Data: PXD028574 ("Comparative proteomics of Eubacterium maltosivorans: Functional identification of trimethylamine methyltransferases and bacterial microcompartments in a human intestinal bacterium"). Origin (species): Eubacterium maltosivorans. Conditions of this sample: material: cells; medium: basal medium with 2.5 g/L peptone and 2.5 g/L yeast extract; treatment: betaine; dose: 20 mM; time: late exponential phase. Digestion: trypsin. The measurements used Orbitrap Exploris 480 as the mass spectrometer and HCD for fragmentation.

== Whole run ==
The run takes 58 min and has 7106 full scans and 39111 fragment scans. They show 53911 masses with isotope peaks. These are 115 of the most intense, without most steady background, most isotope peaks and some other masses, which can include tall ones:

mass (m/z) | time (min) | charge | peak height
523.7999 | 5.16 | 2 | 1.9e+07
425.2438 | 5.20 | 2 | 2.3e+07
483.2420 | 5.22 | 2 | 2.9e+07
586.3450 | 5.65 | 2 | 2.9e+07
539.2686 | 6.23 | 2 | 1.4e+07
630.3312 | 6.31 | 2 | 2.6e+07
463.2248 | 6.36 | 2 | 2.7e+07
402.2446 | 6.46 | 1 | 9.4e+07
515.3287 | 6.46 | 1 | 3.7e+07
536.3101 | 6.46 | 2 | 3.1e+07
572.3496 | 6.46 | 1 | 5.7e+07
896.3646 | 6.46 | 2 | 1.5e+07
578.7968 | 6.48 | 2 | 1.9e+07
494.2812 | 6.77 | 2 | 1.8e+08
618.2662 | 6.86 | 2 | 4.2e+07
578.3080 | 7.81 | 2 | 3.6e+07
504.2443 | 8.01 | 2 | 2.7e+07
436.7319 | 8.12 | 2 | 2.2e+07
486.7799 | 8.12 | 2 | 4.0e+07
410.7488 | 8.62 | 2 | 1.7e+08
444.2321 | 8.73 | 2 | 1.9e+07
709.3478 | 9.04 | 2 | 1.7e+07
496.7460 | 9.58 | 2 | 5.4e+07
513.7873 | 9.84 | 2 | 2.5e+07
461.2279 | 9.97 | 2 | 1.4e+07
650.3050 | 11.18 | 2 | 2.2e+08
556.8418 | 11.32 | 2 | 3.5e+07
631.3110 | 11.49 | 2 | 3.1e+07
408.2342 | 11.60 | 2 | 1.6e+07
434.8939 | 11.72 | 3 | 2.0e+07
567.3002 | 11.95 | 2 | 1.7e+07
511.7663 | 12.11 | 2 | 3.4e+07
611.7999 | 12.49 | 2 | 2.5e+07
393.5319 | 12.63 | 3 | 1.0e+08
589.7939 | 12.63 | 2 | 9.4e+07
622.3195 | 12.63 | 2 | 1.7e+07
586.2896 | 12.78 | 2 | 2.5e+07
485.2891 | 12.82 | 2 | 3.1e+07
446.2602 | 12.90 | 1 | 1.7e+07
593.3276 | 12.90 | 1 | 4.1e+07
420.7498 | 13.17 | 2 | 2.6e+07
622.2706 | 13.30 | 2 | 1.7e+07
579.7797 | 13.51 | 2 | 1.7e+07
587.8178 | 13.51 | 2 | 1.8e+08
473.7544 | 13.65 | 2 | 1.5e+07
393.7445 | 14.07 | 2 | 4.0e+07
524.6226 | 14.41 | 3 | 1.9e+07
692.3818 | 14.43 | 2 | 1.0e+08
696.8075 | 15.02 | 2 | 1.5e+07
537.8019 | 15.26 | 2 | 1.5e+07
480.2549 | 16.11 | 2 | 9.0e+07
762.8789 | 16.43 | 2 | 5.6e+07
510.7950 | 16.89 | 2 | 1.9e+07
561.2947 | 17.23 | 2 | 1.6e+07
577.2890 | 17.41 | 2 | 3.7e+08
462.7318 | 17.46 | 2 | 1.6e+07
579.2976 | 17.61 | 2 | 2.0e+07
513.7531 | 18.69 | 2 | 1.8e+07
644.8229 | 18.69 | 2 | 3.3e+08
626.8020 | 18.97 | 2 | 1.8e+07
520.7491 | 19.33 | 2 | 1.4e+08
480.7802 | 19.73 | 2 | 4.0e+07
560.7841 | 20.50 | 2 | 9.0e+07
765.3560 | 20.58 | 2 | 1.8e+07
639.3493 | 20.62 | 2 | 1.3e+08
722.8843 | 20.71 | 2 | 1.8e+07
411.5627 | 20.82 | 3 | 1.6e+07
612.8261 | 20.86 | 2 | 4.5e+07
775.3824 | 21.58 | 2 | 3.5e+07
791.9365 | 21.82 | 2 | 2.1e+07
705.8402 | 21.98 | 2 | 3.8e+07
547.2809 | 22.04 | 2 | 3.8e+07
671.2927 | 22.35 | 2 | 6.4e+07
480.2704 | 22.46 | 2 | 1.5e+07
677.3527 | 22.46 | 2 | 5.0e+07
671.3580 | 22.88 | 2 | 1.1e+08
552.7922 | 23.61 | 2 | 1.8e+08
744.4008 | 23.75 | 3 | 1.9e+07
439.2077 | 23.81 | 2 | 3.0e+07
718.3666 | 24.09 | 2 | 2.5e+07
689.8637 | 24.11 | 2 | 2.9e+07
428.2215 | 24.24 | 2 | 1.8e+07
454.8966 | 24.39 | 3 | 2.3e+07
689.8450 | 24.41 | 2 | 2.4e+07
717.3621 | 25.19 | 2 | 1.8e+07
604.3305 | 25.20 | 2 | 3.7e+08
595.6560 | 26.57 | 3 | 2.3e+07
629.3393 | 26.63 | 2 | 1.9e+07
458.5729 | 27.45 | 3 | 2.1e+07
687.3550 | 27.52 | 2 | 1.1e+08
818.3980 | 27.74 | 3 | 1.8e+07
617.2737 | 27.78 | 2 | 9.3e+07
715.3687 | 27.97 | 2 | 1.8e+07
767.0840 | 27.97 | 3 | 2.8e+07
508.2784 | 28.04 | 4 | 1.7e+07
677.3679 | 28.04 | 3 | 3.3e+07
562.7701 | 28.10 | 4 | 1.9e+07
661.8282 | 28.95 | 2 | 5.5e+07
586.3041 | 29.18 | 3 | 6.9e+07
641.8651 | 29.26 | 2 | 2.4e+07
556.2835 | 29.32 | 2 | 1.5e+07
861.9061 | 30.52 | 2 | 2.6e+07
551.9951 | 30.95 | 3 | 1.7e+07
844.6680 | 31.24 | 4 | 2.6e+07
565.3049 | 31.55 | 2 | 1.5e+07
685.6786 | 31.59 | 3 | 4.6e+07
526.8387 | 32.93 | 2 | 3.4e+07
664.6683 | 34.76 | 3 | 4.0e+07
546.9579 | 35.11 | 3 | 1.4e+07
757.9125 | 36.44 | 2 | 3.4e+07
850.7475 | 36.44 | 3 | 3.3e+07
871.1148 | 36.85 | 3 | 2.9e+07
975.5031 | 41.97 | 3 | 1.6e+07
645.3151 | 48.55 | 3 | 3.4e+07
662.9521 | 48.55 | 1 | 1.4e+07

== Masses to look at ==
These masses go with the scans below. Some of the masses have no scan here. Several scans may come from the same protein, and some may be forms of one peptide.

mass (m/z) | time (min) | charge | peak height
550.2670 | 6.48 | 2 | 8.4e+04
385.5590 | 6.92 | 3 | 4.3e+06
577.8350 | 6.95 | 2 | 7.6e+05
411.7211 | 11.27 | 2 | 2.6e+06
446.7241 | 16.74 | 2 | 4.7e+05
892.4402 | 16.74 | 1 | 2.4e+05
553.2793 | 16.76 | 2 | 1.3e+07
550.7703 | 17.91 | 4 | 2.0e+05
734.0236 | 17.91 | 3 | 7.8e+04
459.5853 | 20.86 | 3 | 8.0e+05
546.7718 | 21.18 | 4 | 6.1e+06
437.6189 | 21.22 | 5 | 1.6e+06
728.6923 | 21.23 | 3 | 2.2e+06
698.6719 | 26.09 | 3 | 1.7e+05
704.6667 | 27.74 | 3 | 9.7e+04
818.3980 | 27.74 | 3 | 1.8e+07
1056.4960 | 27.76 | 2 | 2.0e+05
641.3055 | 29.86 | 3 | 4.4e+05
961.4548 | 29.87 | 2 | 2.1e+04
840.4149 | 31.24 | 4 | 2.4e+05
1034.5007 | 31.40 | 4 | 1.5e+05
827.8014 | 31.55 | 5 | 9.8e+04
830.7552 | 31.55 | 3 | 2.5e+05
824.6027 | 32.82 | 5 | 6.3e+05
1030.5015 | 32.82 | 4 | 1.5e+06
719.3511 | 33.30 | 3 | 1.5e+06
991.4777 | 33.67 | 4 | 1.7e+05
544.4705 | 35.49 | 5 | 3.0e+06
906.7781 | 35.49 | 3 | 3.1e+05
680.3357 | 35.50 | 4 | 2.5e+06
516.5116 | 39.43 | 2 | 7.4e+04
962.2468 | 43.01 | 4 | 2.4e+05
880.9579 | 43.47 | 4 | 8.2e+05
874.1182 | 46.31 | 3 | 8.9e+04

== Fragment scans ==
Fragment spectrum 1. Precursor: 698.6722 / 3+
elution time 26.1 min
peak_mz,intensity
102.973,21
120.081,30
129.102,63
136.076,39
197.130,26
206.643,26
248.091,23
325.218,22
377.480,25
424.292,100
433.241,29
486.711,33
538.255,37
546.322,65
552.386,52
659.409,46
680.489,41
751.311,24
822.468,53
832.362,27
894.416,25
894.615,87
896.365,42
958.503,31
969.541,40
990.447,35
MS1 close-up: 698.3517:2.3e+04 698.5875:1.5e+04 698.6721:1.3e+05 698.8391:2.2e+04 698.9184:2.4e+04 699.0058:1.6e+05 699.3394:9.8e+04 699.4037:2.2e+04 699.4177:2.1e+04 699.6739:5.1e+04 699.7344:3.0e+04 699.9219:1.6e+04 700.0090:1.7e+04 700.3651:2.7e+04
Fragment matches: 433.241 -> y4; 546.322 -> y5; 659.409 -> y6; 822.468 -> y7; 969.541 -> y8; 896.365 -> b7; 129.102 -> y1-H2O; 832.362 -> b7-CH4SO; 120.081 -> Imm-F; 136.076 -> Imm-Y
Best match: RYM(ox)AENDTQFYIINATK
How sure: 0.90
From: Pyruvate:ferredoxin oxidoreductase (nifJ, A0A4P9C5U9)

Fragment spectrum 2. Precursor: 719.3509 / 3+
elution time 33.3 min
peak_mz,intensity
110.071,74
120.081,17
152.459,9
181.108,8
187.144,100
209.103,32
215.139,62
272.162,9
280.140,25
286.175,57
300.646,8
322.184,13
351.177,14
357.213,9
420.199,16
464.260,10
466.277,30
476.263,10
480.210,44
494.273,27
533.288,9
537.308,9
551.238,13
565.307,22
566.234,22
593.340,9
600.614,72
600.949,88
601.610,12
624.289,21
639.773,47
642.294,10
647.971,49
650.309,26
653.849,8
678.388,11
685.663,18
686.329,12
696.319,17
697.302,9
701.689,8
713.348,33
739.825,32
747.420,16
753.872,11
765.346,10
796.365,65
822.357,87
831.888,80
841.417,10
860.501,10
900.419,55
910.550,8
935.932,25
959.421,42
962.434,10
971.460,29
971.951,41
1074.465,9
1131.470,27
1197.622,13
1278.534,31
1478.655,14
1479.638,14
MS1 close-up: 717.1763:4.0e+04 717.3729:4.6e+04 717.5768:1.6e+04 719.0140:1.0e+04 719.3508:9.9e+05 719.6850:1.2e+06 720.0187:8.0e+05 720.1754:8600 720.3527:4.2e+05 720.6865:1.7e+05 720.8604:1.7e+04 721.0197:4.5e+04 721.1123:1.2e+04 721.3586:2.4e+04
Fragment matches: 420.199 -> y3; 551.238 -> y4; 650.309 -> y5; 765.346 -> y6; 822.357 -> y7; 959.421 -> y8; 480.210 -> y8++; 1074.465 -> y9; 1131.470 -> y10; 566.234 -> y10++; 1278.534 -> y11; 639.773 -> y11++; 696.319 -> y12++; 1478.655 -> y13; 739.825 -> y13++; 796.365 -> y14++; 831.888 -> y15++; 900.419 -> y16++; 935.932 -> y17++; 624.289 -> y17+++; 971.460 -> y18++; 647.971 -> y18+++; 685.663 -> y19+++; 215.139 -> b2; 286.175 -> b3; 357.213 -> b4; 494.273 -> b5; 565.307 -> b6; 678.388 -> b7; 1197.622 -> b12; 753.872 -> b15++; 962.434 -> y18-H2O++; 476.263 -> b5-H2O; 747.420 -> b8-H2O; 860.501 -> b9-H2O; 187.144 -> a2; 466.277 -> a5; 713.348 -> precursor-H2O+++; 181.108 -> internal AH-CO; 209.103 -> internal AH; 272.162 -> internal ALS; 280.140 -> internal AAH; 351.177 -> internal AAHA; 110.071 -> Imm-H; 120.081 -> Imm-F
Best match: TLAAHALSIFGDHGDVMAC(pam)R
How sure: 0.70
From: Pyruvate:ferredoxin oxidoreductase (nifJ, A0A4P9C5U9), if the peptide is right

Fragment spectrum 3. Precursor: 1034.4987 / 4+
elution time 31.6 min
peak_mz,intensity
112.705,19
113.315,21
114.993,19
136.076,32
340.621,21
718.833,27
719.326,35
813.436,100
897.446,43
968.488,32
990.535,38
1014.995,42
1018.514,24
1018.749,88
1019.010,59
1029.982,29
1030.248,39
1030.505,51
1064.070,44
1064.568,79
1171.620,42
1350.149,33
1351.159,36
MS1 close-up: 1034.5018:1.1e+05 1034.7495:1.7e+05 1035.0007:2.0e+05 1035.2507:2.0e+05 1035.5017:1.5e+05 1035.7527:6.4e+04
Fragment matches: 897.446 -> y8; 968.488 -> y9; 718.833 -> y13++; 719.326 -> y19+++; 813.436 -> b14++; 990.535 -> b18++; 1064.070 -> b19++; 1350.149 -> b24++; 1029.982 -> precursor-H2O++++; 1030.248 -> precursor-NH3++++; 136.076 -> Imm-Y; 1030.505 -> precursor-NH3++++ isotope; 1064.568 -> b19++ isotope
Best match: EILRPVNRFEGNSIPVSAFVDNEDGTYM(ox)AGSSAYEKR
How sure: 0.60
From: Pyruvate:ferredoxin oxidoreductase (nifJ, A0A4P9C5U9), if the peptide is right

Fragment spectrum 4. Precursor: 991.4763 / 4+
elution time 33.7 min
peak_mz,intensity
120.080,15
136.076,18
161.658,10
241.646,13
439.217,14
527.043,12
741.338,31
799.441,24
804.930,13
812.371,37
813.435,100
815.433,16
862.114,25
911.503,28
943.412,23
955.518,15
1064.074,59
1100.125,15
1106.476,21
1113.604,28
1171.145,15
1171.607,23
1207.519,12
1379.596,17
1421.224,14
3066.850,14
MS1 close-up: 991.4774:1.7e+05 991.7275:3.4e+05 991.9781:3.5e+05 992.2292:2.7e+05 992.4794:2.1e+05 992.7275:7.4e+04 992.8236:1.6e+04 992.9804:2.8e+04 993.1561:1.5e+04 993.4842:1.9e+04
Fragment matches: 439.217 -> y3; 741.338 -> y7; 812.371 -> y8; 943.412 -> y9; 1106.476 -> y10; 1207.519 -> y11; 1379.596 -> y13; 813.435 -> b14++; 911.503 -> b16++; 1064.074 -> b19++; 1113.604 -> b20++; 862.114 -> b23+++; 804.930 -> b14-NH3++; 120.080 -> Imm-F; 136.076 -> Imm-Y
Best match: EILRPVNRFEGNSIPVSAFVDNEDGTYMAGSSAYEK
How sure: 0.90
From: Pyruvate:ferredoxin oxidoreductase (nifJ, A0A4P9C5U9)

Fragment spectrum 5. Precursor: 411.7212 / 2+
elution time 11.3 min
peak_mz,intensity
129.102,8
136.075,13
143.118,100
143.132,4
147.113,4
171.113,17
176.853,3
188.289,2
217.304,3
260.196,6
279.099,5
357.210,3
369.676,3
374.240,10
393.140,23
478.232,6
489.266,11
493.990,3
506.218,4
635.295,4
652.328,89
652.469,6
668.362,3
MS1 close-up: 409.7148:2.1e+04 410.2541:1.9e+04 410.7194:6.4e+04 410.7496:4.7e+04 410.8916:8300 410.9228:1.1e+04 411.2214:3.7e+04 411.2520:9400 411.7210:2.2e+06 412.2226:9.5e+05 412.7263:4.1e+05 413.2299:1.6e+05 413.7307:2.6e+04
Fragment matches: 147.113 -> y1; 260.196 -> y2; 374.240 -> y3; 489.266 -> y4; 652.328 -> y5; 171.113 -> b2; 129.102 -> y1-H2O; 357.210 -> y3-NH3; 635.295 -> y5-NH3; 143.118 -> a2; 279.099 -> internal YD; 393.140 -> internal YDN; 136.075 -> Imm-Y
Best match: AVYDNLK
How sure: 0.98
From: Pyruvate:ferredoxin oxidoreductase (nifJ, A0A4P9C5U9)

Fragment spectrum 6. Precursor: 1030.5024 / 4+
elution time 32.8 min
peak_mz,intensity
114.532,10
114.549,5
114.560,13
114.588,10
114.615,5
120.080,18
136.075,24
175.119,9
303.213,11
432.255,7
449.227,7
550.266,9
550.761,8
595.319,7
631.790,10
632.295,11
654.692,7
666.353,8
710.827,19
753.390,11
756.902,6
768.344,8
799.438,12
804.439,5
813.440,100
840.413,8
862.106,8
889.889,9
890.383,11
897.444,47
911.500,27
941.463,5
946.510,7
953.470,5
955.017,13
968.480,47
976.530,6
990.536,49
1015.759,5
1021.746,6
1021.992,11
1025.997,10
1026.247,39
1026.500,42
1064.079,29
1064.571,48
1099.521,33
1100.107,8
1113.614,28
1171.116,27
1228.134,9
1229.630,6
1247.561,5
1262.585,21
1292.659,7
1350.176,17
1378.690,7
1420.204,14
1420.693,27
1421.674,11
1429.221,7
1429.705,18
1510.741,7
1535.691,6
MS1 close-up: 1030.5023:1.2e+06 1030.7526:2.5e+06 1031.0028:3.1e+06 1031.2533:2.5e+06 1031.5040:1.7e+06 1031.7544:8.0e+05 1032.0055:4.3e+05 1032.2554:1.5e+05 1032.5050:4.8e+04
Relative to scan 4, the neutral mass is about 156.10 Da heavier. The peaks in common include that scan's b14++, b16++, b19++, b20++ and b23+++. Moved by the same mass: scan 4's y3 to 595.319 (y4 here), y7 to 897.444 (y8 here), y8 to 968.480 (y9 here), y9 to 1099.521 (y10 here), y10 to 1262.585 (y11 here).
Fragment matches: 175.119 -> y1; 303.213 -> y2; 432.255 -> y3; 595.319 -> y4; 666.353 -> y5; 753.390 -> y6; 840.413 -> y7; 897.444 -> y8; 449.227 -> y8++; 968.480 -> y9; 1099.521 -> y10; 550.266 -> y10++; 1262.585 -> y11; 631.790 -> y11++; 710.827 -> y13++; 1535.691 -> y14; 768.344 -> y14++; 889.889 -> y16++; 1247.561 -> y23++; 756.902 -> b13++; 813.440 -> b14++; 911.500 -> b16++; 955.017 -> b17++; 990.536 -> b18++; 1064.079 -> b19++; 1113.614 -> b20++; 1171.116 -> b21++; 1228.134 -> b22++; 1292.659 -> b23++; 862.106 -> b23+++; 1350.176 -> b24++; 1378.690 -> b25++; 1429.221 -> b26++; 1510.741 -> b27++; 804.439 -> b14-H2O++; 946.510 -> b17-NH3++; 1420.204 -> b26-H2O++; 1420.693 -> b26-NH3++; 1025.997 -> precursor-H2O++++; 1026.247 -> precursor-NH3++++; 120.080 -> Imm-F; 136.075 -> Imm-Y; 632.295 -> y11++ isotope; 890.383 -> y16++ isotope; 1026.500 -> precursor-NH3++++ isotope; 1064.571 -> b19++ isotope
Best match: EILRPVNRFEGNSIPVSAFVDNEDGTYMAGSSAYEKR
How sure: 0.99
From: Pyruvate:ferredoxin oxidoreductase (nifJ, A0A4P9C5U9)

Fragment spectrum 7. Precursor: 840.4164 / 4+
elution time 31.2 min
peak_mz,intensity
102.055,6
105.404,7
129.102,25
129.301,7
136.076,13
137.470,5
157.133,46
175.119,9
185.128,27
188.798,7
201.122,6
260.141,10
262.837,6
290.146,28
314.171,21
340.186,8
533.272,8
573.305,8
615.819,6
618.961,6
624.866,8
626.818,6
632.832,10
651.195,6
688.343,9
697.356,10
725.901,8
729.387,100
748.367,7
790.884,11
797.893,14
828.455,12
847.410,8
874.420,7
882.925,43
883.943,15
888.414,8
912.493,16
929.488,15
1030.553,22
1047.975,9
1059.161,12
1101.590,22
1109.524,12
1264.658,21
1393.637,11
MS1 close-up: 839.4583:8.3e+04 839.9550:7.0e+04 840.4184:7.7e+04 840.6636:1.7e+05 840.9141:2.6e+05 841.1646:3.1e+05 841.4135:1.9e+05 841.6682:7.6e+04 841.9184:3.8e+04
Fragment matches: 175.119 -> y1; 290.146 -> y2; 533.272 -> y4; 729.387 -> y6; 828.455 -> y7; 1030.553 -> y9; 1101.590 -> y10; 1264.658 -> y11; 632.832 -> y11++; 697.356 -> y12++; 847.410 -> y14++; 882.925 -> y15++; 1109.524 -> y19++; 185.128 -> b2; 314.171 -> b3; 573.305 -> b5; 912.493 -> b8; 748.367 -> b13++; 797.893 -> b14++; 1047.975 -> b18++; 688.343 -> y12-H2O++; 874.420 -> y15-NH3++; 626.818 -> b11-H2O++; 157.133 -> a2; 201.122 -> internal TV; 260.141 -> internal MK; 340.186 -> internal PLE; 102.055 -> Imm-E; 136.076 -> Imm-Y
Best match: ALEMKPLETQEN(-nh3)QVANWEYATTVPVKDDR
How sure: 0.30
Other candidates: ALEMKPLETQENQ(-nh3)VANWEYATTVPVKDDR (0.05)
From: Pyruvate:ferredoxin oxidoreductase (nifJ, A0A4P9C5U9), if the peptide is right

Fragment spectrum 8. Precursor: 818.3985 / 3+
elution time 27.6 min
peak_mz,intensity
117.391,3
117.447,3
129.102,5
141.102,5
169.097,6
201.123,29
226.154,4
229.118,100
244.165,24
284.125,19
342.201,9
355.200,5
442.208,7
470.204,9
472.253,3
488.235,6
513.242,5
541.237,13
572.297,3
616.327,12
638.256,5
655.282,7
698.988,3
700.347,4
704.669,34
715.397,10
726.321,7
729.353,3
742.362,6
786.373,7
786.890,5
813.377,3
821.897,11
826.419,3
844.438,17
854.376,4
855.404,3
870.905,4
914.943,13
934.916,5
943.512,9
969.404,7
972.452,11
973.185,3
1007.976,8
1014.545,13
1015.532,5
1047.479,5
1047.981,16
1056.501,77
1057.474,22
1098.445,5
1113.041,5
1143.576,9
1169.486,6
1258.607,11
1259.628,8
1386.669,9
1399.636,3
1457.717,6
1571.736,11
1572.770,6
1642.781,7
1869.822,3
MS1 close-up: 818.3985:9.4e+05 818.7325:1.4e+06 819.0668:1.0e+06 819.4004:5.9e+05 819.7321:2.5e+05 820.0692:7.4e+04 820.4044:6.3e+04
Fragment matches: 244.165 -> y2; 488.235 -> y4; 616.327 -> y5; 715.397 -> y6; 844.438 -> y7; 943.512 -> y8; 472.253 -> y8++; 1014.545 -> y9; 1143.576 -> y10; 572.297 -> y10++; 1258.607 -> y11; 1386.669 -> y12; 1457.717 -> y13; 729.353 -> y13++; 1571.736 -> y14; 786.373 -> y14++; 1642.781 -> y15; 821.897 -> y15++; 914.943 -> y16++; 972.452 -> y17++; 1007.976 -> y18++; 1056.501 -> y19++; 704.669 -> y19+++; 1113.041 -> y20++; 742.362 -> y20+++; 229.118 -> b2; 342.201 -> b3; 129.102 -> y1-H2O; 226.154 -> y2-H2O; 355.200 -> y3-H2O; 826.419 -> y7-H2O; 813.377 -> y15-NH3++; 1047.479 -> y19-H2O++; 1047.981 -> y19-NH3++; 201.123 -> a2; 141.102 -> internal PA-CO; 169.097 -> internal PA; 284.125 -> internal PAD; 470.204 -> internal PADW; 541.237 -> internal PADWA; 655.282 -> internal PADWAN
Best match: VEIPADWANAQDEAVEVKDEPK
How sure: 0.99
From: Pyruvate:ferredoxin oxidoreductase (nifJ, A0A4P9C5U9)

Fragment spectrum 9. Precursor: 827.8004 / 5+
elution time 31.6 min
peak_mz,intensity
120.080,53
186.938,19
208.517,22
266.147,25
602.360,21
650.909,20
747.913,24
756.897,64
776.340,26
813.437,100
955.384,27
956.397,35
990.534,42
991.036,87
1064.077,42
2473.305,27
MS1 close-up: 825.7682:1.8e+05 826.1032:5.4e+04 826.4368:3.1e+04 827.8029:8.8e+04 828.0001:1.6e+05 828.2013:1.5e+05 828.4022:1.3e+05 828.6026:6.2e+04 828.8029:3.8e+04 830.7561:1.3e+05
Compared with scan 6, the neutral mass is about 15.99 Da heavier. Recurring here: that scan's b13++, b14++, b18++ and b19++. Shifted by that mass, divided by the ion's charge: that scan's y14++ to 776.340.
Fragment matches: 776.340 -> y14++; 955.384 -> y17++; 756.897 -> b13++; 813.437 -> b14++; 990.534 -> b18++; 1064.077 -> b19++; 120.080 -> Imm-F; 991.036 -> b18++ isotope
Best match: EILRPVNRFEGNSIPVSAFVDNEDGTYM(ox)AGSSAYEKR
How sure: 0.60
From: Pyruvate:ferredoxin oxidoreductase (nifJ, A0A4P9C5U9), if the peptide is right

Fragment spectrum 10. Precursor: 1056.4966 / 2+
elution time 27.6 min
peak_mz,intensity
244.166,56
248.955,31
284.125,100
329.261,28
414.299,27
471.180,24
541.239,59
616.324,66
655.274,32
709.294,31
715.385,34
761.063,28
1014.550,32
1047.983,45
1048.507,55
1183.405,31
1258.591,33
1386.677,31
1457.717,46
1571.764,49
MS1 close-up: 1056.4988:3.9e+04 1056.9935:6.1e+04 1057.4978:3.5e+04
Against scan 8, this peptide measures about 341.20 Da lighter. The two peak together, so the shorter may have broken off the longer in the ion source. Recurring here: scan 8's y2, y5, y6, y9, y12, y13 and y14.
Fragment matches: 244.166 -> y2; 616.324 -> y5; 715.385 -> y6; 1014.550 -> y9; 1386.677 -> y12; 1457.717 -> y13; 1571.764 -> y14; 284.125 -> b3; 541.239 -> b5; 655.274 -> b6; 709.294 -> b7-NH3; 1047.983 -> precursor-NH3++
Best match: PADWANAQDEAVEVKDEPK
How sure: 0.90
From: Pyruvate:ferredoxin oxidoreductase (nifJ, A0A4P9C5U9)

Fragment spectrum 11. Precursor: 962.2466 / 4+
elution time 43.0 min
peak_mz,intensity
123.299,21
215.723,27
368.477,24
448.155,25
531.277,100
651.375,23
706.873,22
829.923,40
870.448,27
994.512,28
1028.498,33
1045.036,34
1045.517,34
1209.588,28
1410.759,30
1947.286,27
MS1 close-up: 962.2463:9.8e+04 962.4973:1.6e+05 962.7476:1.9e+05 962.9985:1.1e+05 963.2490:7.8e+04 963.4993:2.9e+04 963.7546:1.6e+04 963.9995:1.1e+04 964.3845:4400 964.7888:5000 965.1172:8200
Fragment matches: 531.277 -> y5; 870.448 -> y16++; 994.512 -> y18++; 1045.036 -> y19++; 1209.588 -> y22++; 829.923 -> b15++; 1045.517 -> b19-NH3++
Best match: LDTPKDKFTIGIVDDVTFTSLEVTDNIHTVPEGTK
How sure: 0.60
From: Pyruvate:ferredoxin oxidoreductase (nifJ, A0A4P9C5U9), if the peptide is right

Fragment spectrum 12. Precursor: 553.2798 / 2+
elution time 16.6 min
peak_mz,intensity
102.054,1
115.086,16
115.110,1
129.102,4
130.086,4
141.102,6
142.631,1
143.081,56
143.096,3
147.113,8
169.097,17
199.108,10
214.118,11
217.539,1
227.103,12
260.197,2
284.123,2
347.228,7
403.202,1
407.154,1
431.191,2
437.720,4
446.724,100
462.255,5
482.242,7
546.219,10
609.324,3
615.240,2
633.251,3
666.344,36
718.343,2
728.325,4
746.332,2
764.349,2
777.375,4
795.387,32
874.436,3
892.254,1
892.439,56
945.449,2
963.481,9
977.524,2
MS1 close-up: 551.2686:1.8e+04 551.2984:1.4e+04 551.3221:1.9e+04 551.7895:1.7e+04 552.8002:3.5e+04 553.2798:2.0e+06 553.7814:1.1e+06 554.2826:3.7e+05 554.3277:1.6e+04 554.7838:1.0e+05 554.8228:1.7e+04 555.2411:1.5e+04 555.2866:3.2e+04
Fragment matches: 147.113 -> y1; 260.197 -> y2; 347.228 -> y3; 462.255 -> y4; 609.324 -> y5; 666.344 -> y6; 795.387 -> y7; 892.439 -> y8; 446.724 -> y8++; 963.481 -> y9; 482.242 -> y9++; 143.081 -> b2; 214.118 -> b3; 129.102 -> y1-H2O; 130.086 -> y1-NH3; 777.375 -> y7-H2O; 874.436 -> y8-H2O; 437.720 -> y8-H2O++; 115.086 -> a2; 141.102 -> internal AP-CO; 169.097 -> internal AP; 199.108 -> internal PE-CO; 227.103 -> internal PE; 284.123 -> internal PEG; 407.154 -> internal GFDS; 431.191 -> internal PEGF; 546.219 -> internal PEGFD; 633.251 -> internal PEGFDS; 102.054 -> Imm-E
Best match: AAAPEGFDSIK
How sure: 0.99
From: Pyruvate:ferredoxin oxidoreductase (nifJ, A0A4P9C5U9)

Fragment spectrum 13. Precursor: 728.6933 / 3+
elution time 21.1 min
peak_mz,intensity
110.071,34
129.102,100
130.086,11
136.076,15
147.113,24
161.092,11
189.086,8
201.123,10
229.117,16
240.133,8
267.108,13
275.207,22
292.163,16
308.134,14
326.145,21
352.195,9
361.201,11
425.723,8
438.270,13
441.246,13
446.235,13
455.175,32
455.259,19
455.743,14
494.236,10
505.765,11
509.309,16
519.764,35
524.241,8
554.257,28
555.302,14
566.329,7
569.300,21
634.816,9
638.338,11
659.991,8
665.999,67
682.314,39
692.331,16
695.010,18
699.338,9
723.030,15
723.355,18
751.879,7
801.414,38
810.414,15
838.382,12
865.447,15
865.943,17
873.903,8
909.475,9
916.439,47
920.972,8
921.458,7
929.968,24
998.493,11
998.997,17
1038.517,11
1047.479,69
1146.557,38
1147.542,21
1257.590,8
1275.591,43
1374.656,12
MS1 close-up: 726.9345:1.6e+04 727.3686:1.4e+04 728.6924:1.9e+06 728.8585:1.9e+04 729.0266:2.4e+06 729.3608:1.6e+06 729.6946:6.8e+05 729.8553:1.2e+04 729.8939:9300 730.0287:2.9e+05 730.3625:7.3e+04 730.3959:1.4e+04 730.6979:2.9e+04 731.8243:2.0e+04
Fragment matches: 147.113 -> y1; 275.207 -> y2; 438.270 -> y3; 509.309 -> y4; 801.414 -> y6; 916.439 -> y7; 1047.479 -> y8; 524.241 -> y8++; 1146.557 -> y9; 1275.591 -> y10; 1374.656 -> y11; 751.879 -> y12++; 865.447 -> y14++; 929.968 -> y15++; 998.493 -> y16++; 665.999 -> y16+++; 695.010 -> y17+++; 189.086 -> b2; 326.145 -> b3; 554.257 -> b5; 682.314 -> b6; 810.414 -> b7; 909.475 -> b8; 1038.517 -> b9; 519.764 -> b9++; 569.300 -> b10++; 634.816 -> b11++; 692.331 -> b12++; 838.382 -> b14++; 873.903 -> b15++; 129.102 -> y1-H2O; 130.086 -> y1-NH3; 1257.590 -> y10-H2O; 921.458 -> y15-NH3++; 308.134 -> b3-H2O; 446.235 -> b8-H2O++; 161.092 -> a2; 201.123 -> internal EV-CO; 229.117 -> internal EV; 267.108 -> internal HE; 292.163 -> internal YK; 494.236 -> internal HEVQ; 110.071 -> Imm-H; 136.076 -> Imm-Y; 865.943 -> y14++ isotope; 998.997 -> y16++ isotope
Best match: TSHEVQKVEVMDYEAYKK
How sure: 0.99
From: Pyruvate:ferredoxin oxidoreductase (nifJ, A0A4P9C5U9)

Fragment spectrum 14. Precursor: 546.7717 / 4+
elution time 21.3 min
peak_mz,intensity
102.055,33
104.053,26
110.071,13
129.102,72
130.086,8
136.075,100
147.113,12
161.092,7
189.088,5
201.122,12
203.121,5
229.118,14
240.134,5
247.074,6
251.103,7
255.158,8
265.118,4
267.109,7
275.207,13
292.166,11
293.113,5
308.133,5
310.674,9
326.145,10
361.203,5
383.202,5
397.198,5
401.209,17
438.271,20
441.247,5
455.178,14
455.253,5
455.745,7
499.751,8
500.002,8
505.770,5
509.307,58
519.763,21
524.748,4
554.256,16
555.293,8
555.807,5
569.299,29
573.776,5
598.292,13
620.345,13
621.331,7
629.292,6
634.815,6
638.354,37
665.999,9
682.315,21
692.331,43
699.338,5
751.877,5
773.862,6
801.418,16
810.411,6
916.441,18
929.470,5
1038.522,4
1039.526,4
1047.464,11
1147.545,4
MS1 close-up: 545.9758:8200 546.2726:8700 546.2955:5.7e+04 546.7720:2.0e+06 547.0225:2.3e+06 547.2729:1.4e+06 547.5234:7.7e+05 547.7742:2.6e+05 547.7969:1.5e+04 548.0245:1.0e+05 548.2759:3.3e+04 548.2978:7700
Same neutral mass as scan 13, in a different charge state and at about the same time. The peaks in common include scan 13's y1, y2, y3, y4, y6, y7, y12++ and y16+++.
Fragment matches: 147.113 -> y1; 275.207 -> y2; 438.271 -> y3; 509.307 -> y4; 255.158 -> y4++; 638.354 -> y5; 801.418 -> y6; 401.209 -> y6++; 916.441 -> y7; 573.776 -> y9++; 751.877 -> y12++; 665.999 -> y16+++; 499.751 -> y16++++; 189.088 -> b2; 326.145 -> b3; 554.256 -> b5; 682.315 -> b6; 810.411 -> b7; 1038.522 -> b9; 519.763 -> b9++; 569.299 -> b10++; 634.815 -> b11++; 692.331 -> b12++; 773.862 -> b13++; 129.102 -> y1-H2O; 130.086 -> y1-NH3; 620.345 -> y5-H2O; 621.331 -> y5-NH3; 310.674 -> y5-H2O++; 629.292 -> y10-H2O++; 308.133 -> b3-H2O; 397.198 -> b7-NH3++; 161.092 -> a2; 201.122 -> internal EV-CO; 229.118 -> internal EV; 247.074 -> internal MD; 265.118 -> internal YE-CO; 267.109 -> internal HE; 292.166 -> internal YK; 293.113 -> internal YE; 102.055 -> Imm-E; 104.053 -> Imm-M; 110.071 -> Imm-H; 136.075 -> Imm-Y; 500.002 -> y16++++ isotope; 1039.526 -> b9 isotope
Best match: TSHEVQKVEVMDYEAYKK
How sure: 0.99
From: Pyruvate:ferredoxin oxidoreductase (nifJ, A0A4P9C5U9)

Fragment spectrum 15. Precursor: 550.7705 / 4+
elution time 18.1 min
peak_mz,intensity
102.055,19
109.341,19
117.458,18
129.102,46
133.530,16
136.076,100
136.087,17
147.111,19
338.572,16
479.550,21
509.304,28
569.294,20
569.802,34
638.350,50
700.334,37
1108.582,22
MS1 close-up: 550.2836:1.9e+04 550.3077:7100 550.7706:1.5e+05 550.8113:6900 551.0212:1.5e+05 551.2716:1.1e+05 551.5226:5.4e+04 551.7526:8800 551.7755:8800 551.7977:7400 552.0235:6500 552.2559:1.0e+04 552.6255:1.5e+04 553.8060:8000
Relative to scan 13, this peptide measures about 15.99 Da heavier. Shared peaks include scan 13's b10++, y1 and y4. Moved by the same mass, divided by the ion's charge: that scan's b12++ to 700.334.
Fragment matches: 147.111 -> y1; 509.304 -> y4; 638.350 -> y5; 569.294 -> b10++; 700.334 -> b12++; 129.102 -> y1-H2O; 102.055 -> Imm-E; 136.076 -> Imm-Y
Best match: TSHEVQKVEVM(ox)DYEAYKK
How sure: 0.90
From: Pyruvate:ferredoxin oxidoreductase (nifJ, A0A4P9C5U9)

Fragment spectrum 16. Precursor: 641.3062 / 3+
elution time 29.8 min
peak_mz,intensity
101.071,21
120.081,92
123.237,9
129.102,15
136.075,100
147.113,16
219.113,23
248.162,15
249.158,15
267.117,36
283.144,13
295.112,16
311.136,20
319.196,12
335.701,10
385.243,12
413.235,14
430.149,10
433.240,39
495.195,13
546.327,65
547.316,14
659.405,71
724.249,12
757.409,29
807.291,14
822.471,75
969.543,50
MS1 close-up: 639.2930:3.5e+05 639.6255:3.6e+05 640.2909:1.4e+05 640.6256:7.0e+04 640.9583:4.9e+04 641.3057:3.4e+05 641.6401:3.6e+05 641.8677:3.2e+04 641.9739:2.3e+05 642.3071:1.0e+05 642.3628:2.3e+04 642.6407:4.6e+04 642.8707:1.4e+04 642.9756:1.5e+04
Against scan 1, this peptide measures about 172.10 Da lighter. Recurring here: that scan's y4, y5, y6, y7 and y8.
Fragment matches: 147.113 -> y1; 248.162 -> y2; 319.196 -> y3; 433.240 -> y4; 546.327 -> y5; 659.405 -> y6; 822.471 -> y7; 969.543 -> y8; 295.112 -> b2; 495.195 -> b4; 724.249 -> b6; 129.102 -> y1-H2O; 807.291 -> b7-H2O; 267.117 -> a2; 283.144 -> internal FY-CO; 311.136 -> internal FY; 101.071 -> Imm-Q; 120.081 -> Imm-F; 136.075 -> Imm-Y
Best match: YMAENDTQFYIINATK
How sure: 0.99
From: Pyruvate:ferredoxin oxidoreductase (nifJ, A0A4P9C5U9)

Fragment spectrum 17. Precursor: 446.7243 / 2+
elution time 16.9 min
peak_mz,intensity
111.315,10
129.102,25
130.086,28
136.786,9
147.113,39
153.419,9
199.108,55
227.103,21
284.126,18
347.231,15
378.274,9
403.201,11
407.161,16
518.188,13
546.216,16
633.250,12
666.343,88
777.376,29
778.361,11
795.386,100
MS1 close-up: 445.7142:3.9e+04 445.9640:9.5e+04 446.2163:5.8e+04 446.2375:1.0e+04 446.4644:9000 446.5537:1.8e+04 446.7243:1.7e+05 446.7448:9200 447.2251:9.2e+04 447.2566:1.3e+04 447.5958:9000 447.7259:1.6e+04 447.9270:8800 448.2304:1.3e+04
Against scan 12, the neutral mass is about 213.11 Da lighter. The two peak together, so the shorter may have broken off the longer in the ion source. Recurring here: scan 12's y1, y3, y6 and y7.
Fragment matches: 147.113 -> y1; 347.231 -> y3; 666.343 -> y6; 795.386 -> y7; 227.103 -> b2; 284.126 -> b3; 546.216 -> b5; 633.250 -> b6; 129.102 -> y1-H2O; 130.086 -> y1-NH3; 777.376 -> y7-H2O; 778.361 -> y7-NH3; 199.108 -> a2
Best match: PEGFDSIK
How sure: 0.99
From: Pyruvate:ferredoxin oxidoreductase (nifJ, A0A4P9C5U9)

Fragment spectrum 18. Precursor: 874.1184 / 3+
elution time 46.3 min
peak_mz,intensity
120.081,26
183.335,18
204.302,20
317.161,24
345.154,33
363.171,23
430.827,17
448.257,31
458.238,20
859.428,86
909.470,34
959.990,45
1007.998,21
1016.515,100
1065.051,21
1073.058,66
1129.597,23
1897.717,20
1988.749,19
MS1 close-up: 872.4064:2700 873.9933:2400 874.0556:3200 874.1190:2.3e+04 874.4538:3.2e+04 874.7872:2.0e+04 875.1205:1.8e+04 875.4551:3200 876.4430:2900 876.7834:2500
Fragment matches: 859.428 -> y15++; 1016.515 -> y18++; 1073.058 -> y19++; 1129.597 -> y20++; 363.171 -> b4; 1007.998 -> y18-NH3++; 345.154 -> b4-H2O; 458.238 -> b5-H2O; 120.081 -> Imm-F
Best match: GGTFLLNTVWSVDELGERLPASMK
How sure: 0.60
From: Pyruvate:ferredoxin oxidoreductase (nifJ, A0A4P9C5U9), if the peptide is right

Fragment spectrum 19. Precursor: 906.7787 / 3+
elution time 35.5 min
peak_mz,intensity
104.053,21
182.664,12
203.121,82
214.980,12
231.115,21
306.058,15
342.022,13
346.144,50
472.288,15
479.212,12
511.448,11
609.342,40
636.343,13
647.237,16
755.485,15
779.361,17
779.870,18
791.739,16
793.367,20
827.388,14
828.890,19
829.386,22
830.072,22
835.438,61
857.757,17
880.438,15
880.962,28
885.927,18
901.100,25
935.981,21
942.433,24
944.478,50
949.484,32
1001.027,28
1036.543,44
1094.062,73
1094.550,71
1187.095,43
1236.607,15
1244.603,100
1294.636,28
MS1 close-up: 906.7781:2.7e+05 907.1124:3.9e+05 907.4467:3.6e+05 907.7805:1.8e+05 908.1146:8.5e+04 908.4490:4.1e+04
Fragment matches: 472.288 -> y4; 609.342 -> y5; 835.438 -> y7; 949.484 -> y8; 880.438 -> y15++; 944.478 -> y16++; 1001.027 -> y17++; 1036.543 -> y18++; 1094.062 -> y19++; 1187.095 -> y20++; 1244.603 -> y21++; 830.072 -> y21+++; 231.115 -> b2; 346.144 -> b3; 647.237 -> b5; 793.367 -> b13++; 828.890 -> b14++; 942.433 -> b16++; 935.981 -> y16-NH3++; 203.121 -> a2; 901.100 -> precursor-NH3+++; 104.053 -> Imm-M; 829.386 -> b14++ isotope
Best match: MVDWDAIQAFRDHALNPEHPVTR
How sure: 0.99
From: Pyruvate:ferredoxin oxidoreductase (nifJ, A0A4P9C5U9)

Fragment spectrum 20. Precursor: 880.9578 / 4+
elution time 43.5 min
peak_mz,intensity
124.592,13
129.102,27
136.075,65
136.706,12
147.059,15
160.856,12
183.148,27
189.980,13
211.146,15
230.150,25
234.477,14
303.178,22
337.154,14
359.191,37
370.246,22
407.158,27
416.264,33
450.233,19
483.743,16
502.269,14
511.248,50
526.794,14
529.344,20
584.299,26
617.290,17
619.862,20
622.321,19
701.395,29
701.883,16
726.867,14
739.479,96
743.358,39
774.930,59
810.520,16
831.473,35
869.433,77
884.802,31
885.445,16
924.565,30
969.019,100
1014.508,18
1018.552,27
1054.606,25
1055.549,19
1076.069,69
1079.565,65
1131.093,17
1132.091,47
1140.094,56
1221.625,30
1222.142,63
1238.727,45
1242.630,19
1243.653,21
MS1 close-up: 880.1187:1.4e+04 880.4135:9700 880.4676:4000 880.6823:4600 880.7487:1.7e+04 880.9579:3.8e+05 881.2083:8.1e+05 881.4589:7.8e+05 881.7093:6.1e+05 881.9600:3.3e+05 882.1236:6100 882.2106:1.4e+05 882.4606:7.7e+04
Fragment matches: 303.178 -> y3; 416.264 -> y4; 529.344 -> y5; 739.479 -> y7; 370.246 -> y7++; 810.520 -> y8; 924.565 -> y9; 1238.727 -> y12; 619.862 -> y12++; 701.395 -> y13++; 774.930 -> y14++; 831.473 -> y15++; 969.019 -> y17++; 1018.552 -> y18++; 1076.069 -> y19++; 1140.094 -> y20++; 1221.625 -> y21++; 884.802 -> y23+++; 230.150 -> b2; 359.191 -> b3; 584.299 -> b6; 869.433 -> b9; 483.743 -> b10++; 1079.565 -> b11; 1242.630 -> b12; 743.358 -> b14++; 1131.093 -> y20-H2O++; 183.148 -> internal PL-CO; 211.146 -> internal PL; 407.158 -> internal YQD; 502.269 -> internal PLYQ; 511.248 -> internal PGALGD; 617.290 -> internal PLYQD; 136.075 -> Imm-Y
Best match: TKEPGALGDPLYQDVC(pam)TIFYGKENAPLIIAGR
How sure: 0.75
From: Pyruvate:ferredoxin oxidoreductase (nifJ, A0A4P9C5U9), if the peptide is right

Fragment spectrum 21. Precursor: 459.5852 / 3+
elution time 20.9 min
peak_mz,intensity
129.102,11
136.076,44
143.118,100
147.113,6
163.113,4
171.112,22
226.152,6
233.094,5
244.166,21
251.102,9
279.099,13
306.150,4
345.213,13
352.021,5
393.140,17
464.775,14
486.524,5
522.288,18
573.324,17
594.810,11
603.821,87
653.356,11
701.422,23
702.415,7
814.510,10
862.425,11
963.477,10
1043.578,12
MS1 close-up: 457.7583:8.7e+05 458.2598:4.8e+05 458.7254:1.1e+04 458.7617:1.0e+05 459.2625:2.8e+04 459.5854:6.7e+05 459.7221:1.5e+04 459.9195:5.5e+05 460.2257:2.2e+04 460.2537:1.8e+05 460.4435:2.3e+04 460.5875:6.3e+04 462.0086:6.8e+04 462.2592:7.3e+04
Against scan 5, the neutral mass is about 554.31 Da heavier. The peaks in common include scan 5's b2 and y1. Moved by the same mass: that scan's y2 to 814.510 (y7 here), y4 to 1043.578 (y9 here).
Fragment matches: 147.113 -> y1; 244.166 -> y2; 345.213 -> y3; 573.324 -> y5; 701.422 -> y6; 814.510 -> y7; 464.775 -> y8++; 1043.578 -> y9; 522.288 -> y9++; 603.821 -> y10++; 653.356 -> y11++; 171.112 -> b2; 129.102 -> y1-H2O; 594.810 -> y10-H2O++; 143.118 -> a2; 251.102 -> internal YD-CO; 279.099 -> internal YD; 393.140 -> internal YDN; 136.076 -> Imm-Y
Best match: AVYDNLKLDTPK
How sure: 0.99
From: Pyruvate:ferredoxin oxidoreductase (nifJ, A0A4P9C5U9)

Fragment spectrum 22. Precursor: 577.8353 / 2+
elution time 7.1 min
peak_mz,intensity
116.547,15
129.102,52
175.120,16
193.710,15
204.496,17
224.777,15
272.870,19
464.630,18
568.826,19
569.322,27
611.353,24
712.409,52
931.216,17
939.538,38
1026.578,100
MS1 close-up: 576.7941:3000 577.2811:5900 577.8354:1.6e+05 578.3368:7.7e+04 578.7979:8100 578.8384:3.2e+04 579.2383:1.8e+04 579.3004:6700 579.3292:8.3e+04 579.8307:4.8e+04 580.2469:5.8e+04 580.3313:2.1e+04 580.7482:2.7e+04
Fragment matches: 175.120 -> y1; 611.353 -> y5; 712.409 -> y6; 939.538 -> y9; 1026.578 -> y10; 568.826 -> precursor-H2O++; 569.322 -> precursor-NH3++
Best match: KSGGITVSHLR
How sure: 0.99
From: Pyruvate:ferredoxin oxidoreductase (nifJ, A0A4P9C5U9)

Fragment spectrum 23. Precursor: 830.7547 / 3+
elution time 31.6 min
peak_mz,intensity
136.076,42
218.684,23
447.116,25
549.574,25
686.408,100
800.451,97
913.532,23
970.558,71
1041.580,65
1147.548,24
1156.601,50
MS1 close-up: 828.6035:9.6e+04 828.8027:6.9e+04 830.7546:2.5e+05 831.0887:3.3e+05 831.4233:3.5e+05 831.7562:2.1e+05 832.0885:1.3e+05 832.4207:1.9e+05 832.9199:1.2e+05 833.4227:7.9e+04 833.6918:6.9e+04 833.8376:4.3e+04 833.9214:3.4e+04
Fragment matches: 686.408 -> y6; 800.451 -> y7; 913.532 -> y8; 970.558 -> y9; 1041.580 -> y10; 136.076 -> Imm-Y
Best match: GDKIVNMNYEAVDAGINPDILTK
How sure: 0.90
From: Pyruvate:ferredoxin oxidoreductase (nifJ, A0A4P9C5U9)

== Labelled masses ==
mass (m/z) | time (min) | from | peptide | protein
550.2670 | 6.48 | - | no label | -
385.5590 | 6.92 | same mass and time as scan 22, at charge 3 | KSGGITVSHLR | nifJ
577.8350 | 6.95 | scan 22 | KSGGITVSHLR | nifJ
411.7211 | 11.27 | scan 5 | AVYDNLK | nifJ
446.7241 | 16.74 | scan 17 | PEGFDSIK | nifJ
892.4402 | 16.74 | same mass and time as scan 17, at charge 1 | PEGFDSIK | nifJ
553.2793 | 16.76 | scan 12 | AAAPEGFDSIK | nifJ
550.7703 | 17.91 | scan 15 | TSHEVQKVEVM(ox)DYEAYKK | nifJ
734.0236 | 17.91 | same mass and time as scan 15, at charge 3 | TSHEVQKVEVM(ox)DYEAYKK | nifJ
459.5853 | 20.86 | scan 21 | AVYDNLKLDTPK | nifJ
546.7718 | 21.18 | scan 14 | TSHEVQKVEVMDYEAYKK | nifJ
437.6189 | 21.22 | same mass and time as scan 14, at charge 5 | TSHEVQKVEVMDYEAYKK | nifJ
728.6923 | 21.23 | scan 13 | TSHEVQKVEVMDYEAYKK | nifJ
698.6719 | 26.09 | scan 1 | RYM(ox)AENDTQFYIINATK | nifJ
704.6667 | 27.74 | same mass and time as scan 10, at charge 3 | PADWANAQDEAVEVKDEPK | nifJ
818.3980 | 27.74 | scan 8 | VEIPADWANAQDEAVEVKDEPK | nifJ
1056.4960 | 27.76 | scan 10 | PADWANAQDEAVEVKDEPK | nifJ
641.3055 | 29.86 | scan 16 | YMAENDTQFYIINATK | nifJ
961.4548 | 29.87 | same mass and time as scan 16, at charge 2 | YMAENDTQFYIINATK | nifJ
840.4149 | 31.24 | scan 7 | ALEMKPLETQEN(-nh3)QVANWEYATTVPVKDDR (only a guess) | nifJ, if the peptide is right
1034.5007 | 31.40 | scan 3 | EILRPVNRFEGNSIPVSAFVDNEDGTYM(ox)AGSSAYEKR (uncertain) | nifJ, if the peptide is right
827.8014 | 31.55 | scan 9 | EILRPVNRFEGNSIPVSAFVDNEDGTYM(ox)AGSSAYEKR (uncertain) | nifJ, if the peptide is right
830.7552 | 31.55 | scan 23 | GDKIVNMNYEAVDAGINPDILTK | nifJ
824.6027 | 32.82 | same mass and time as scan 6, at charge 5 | EILRPVNRFEGNSIPVSAFVDNEDGTYMAGSSAYEKR | nifJ
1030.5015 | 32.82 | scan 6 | EILRPVNRFEGNSIPVSAFVDNEDGTYMAGSSAYEKR | nifJ
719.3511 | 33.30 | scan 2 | TLAAHALSIFGDHGDVMAC(pam)R (uncertain) | nifJ, if the peptide is right
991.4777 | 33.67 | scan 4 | EILRPVNRFEGNSIPVSAFVDNEDGTYMAGSSAYEK | nifJ
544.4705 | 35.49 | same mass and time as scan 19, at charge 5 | MVDWDAIQAFRDHALNPEHPVTR | nifJ
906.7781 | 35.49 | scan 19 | MVDWDAIQAFRDHALNPEHPVTR | nifJ
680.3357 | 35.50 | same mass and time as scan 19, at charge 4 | MVDWDAIQAFRDHALNPEHPVTR | nifJ
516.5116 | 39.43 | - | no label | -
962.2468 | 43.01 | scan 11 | LDTPKDKFTIGIVDDVTFTSLEVTDNIHTVPEGTK (uncertain) | nifJ, if the peptide is right
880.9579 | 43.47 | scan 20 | TKEPGALGDPLYQDVC(pam)TIFYGKENAPLIIAGR (uncertain) | nifJ, if the peptide is right
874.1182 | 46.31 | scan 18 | GGTFLLNTVWSVDELGERLPASMK (uncertain) | nifJ, if the peptide is right

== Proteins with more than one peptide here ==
- Scans 1, 4, 5, 6, 8, 10, 12, 13, 14, 15, 16, 17, 19, 21, 22 and 23: 14 peptides of Pyruvate:ferredoxin oxidoreductase (nifJ, A0A4P9C5U9). These scans cover residues 176-216, 376-387, 458-468, 530-546, 593-637, 641-677 and 717-727 of its 1178 residues. Scans 2, 3, 7, 9, 11, 18 and 20 may belong here too.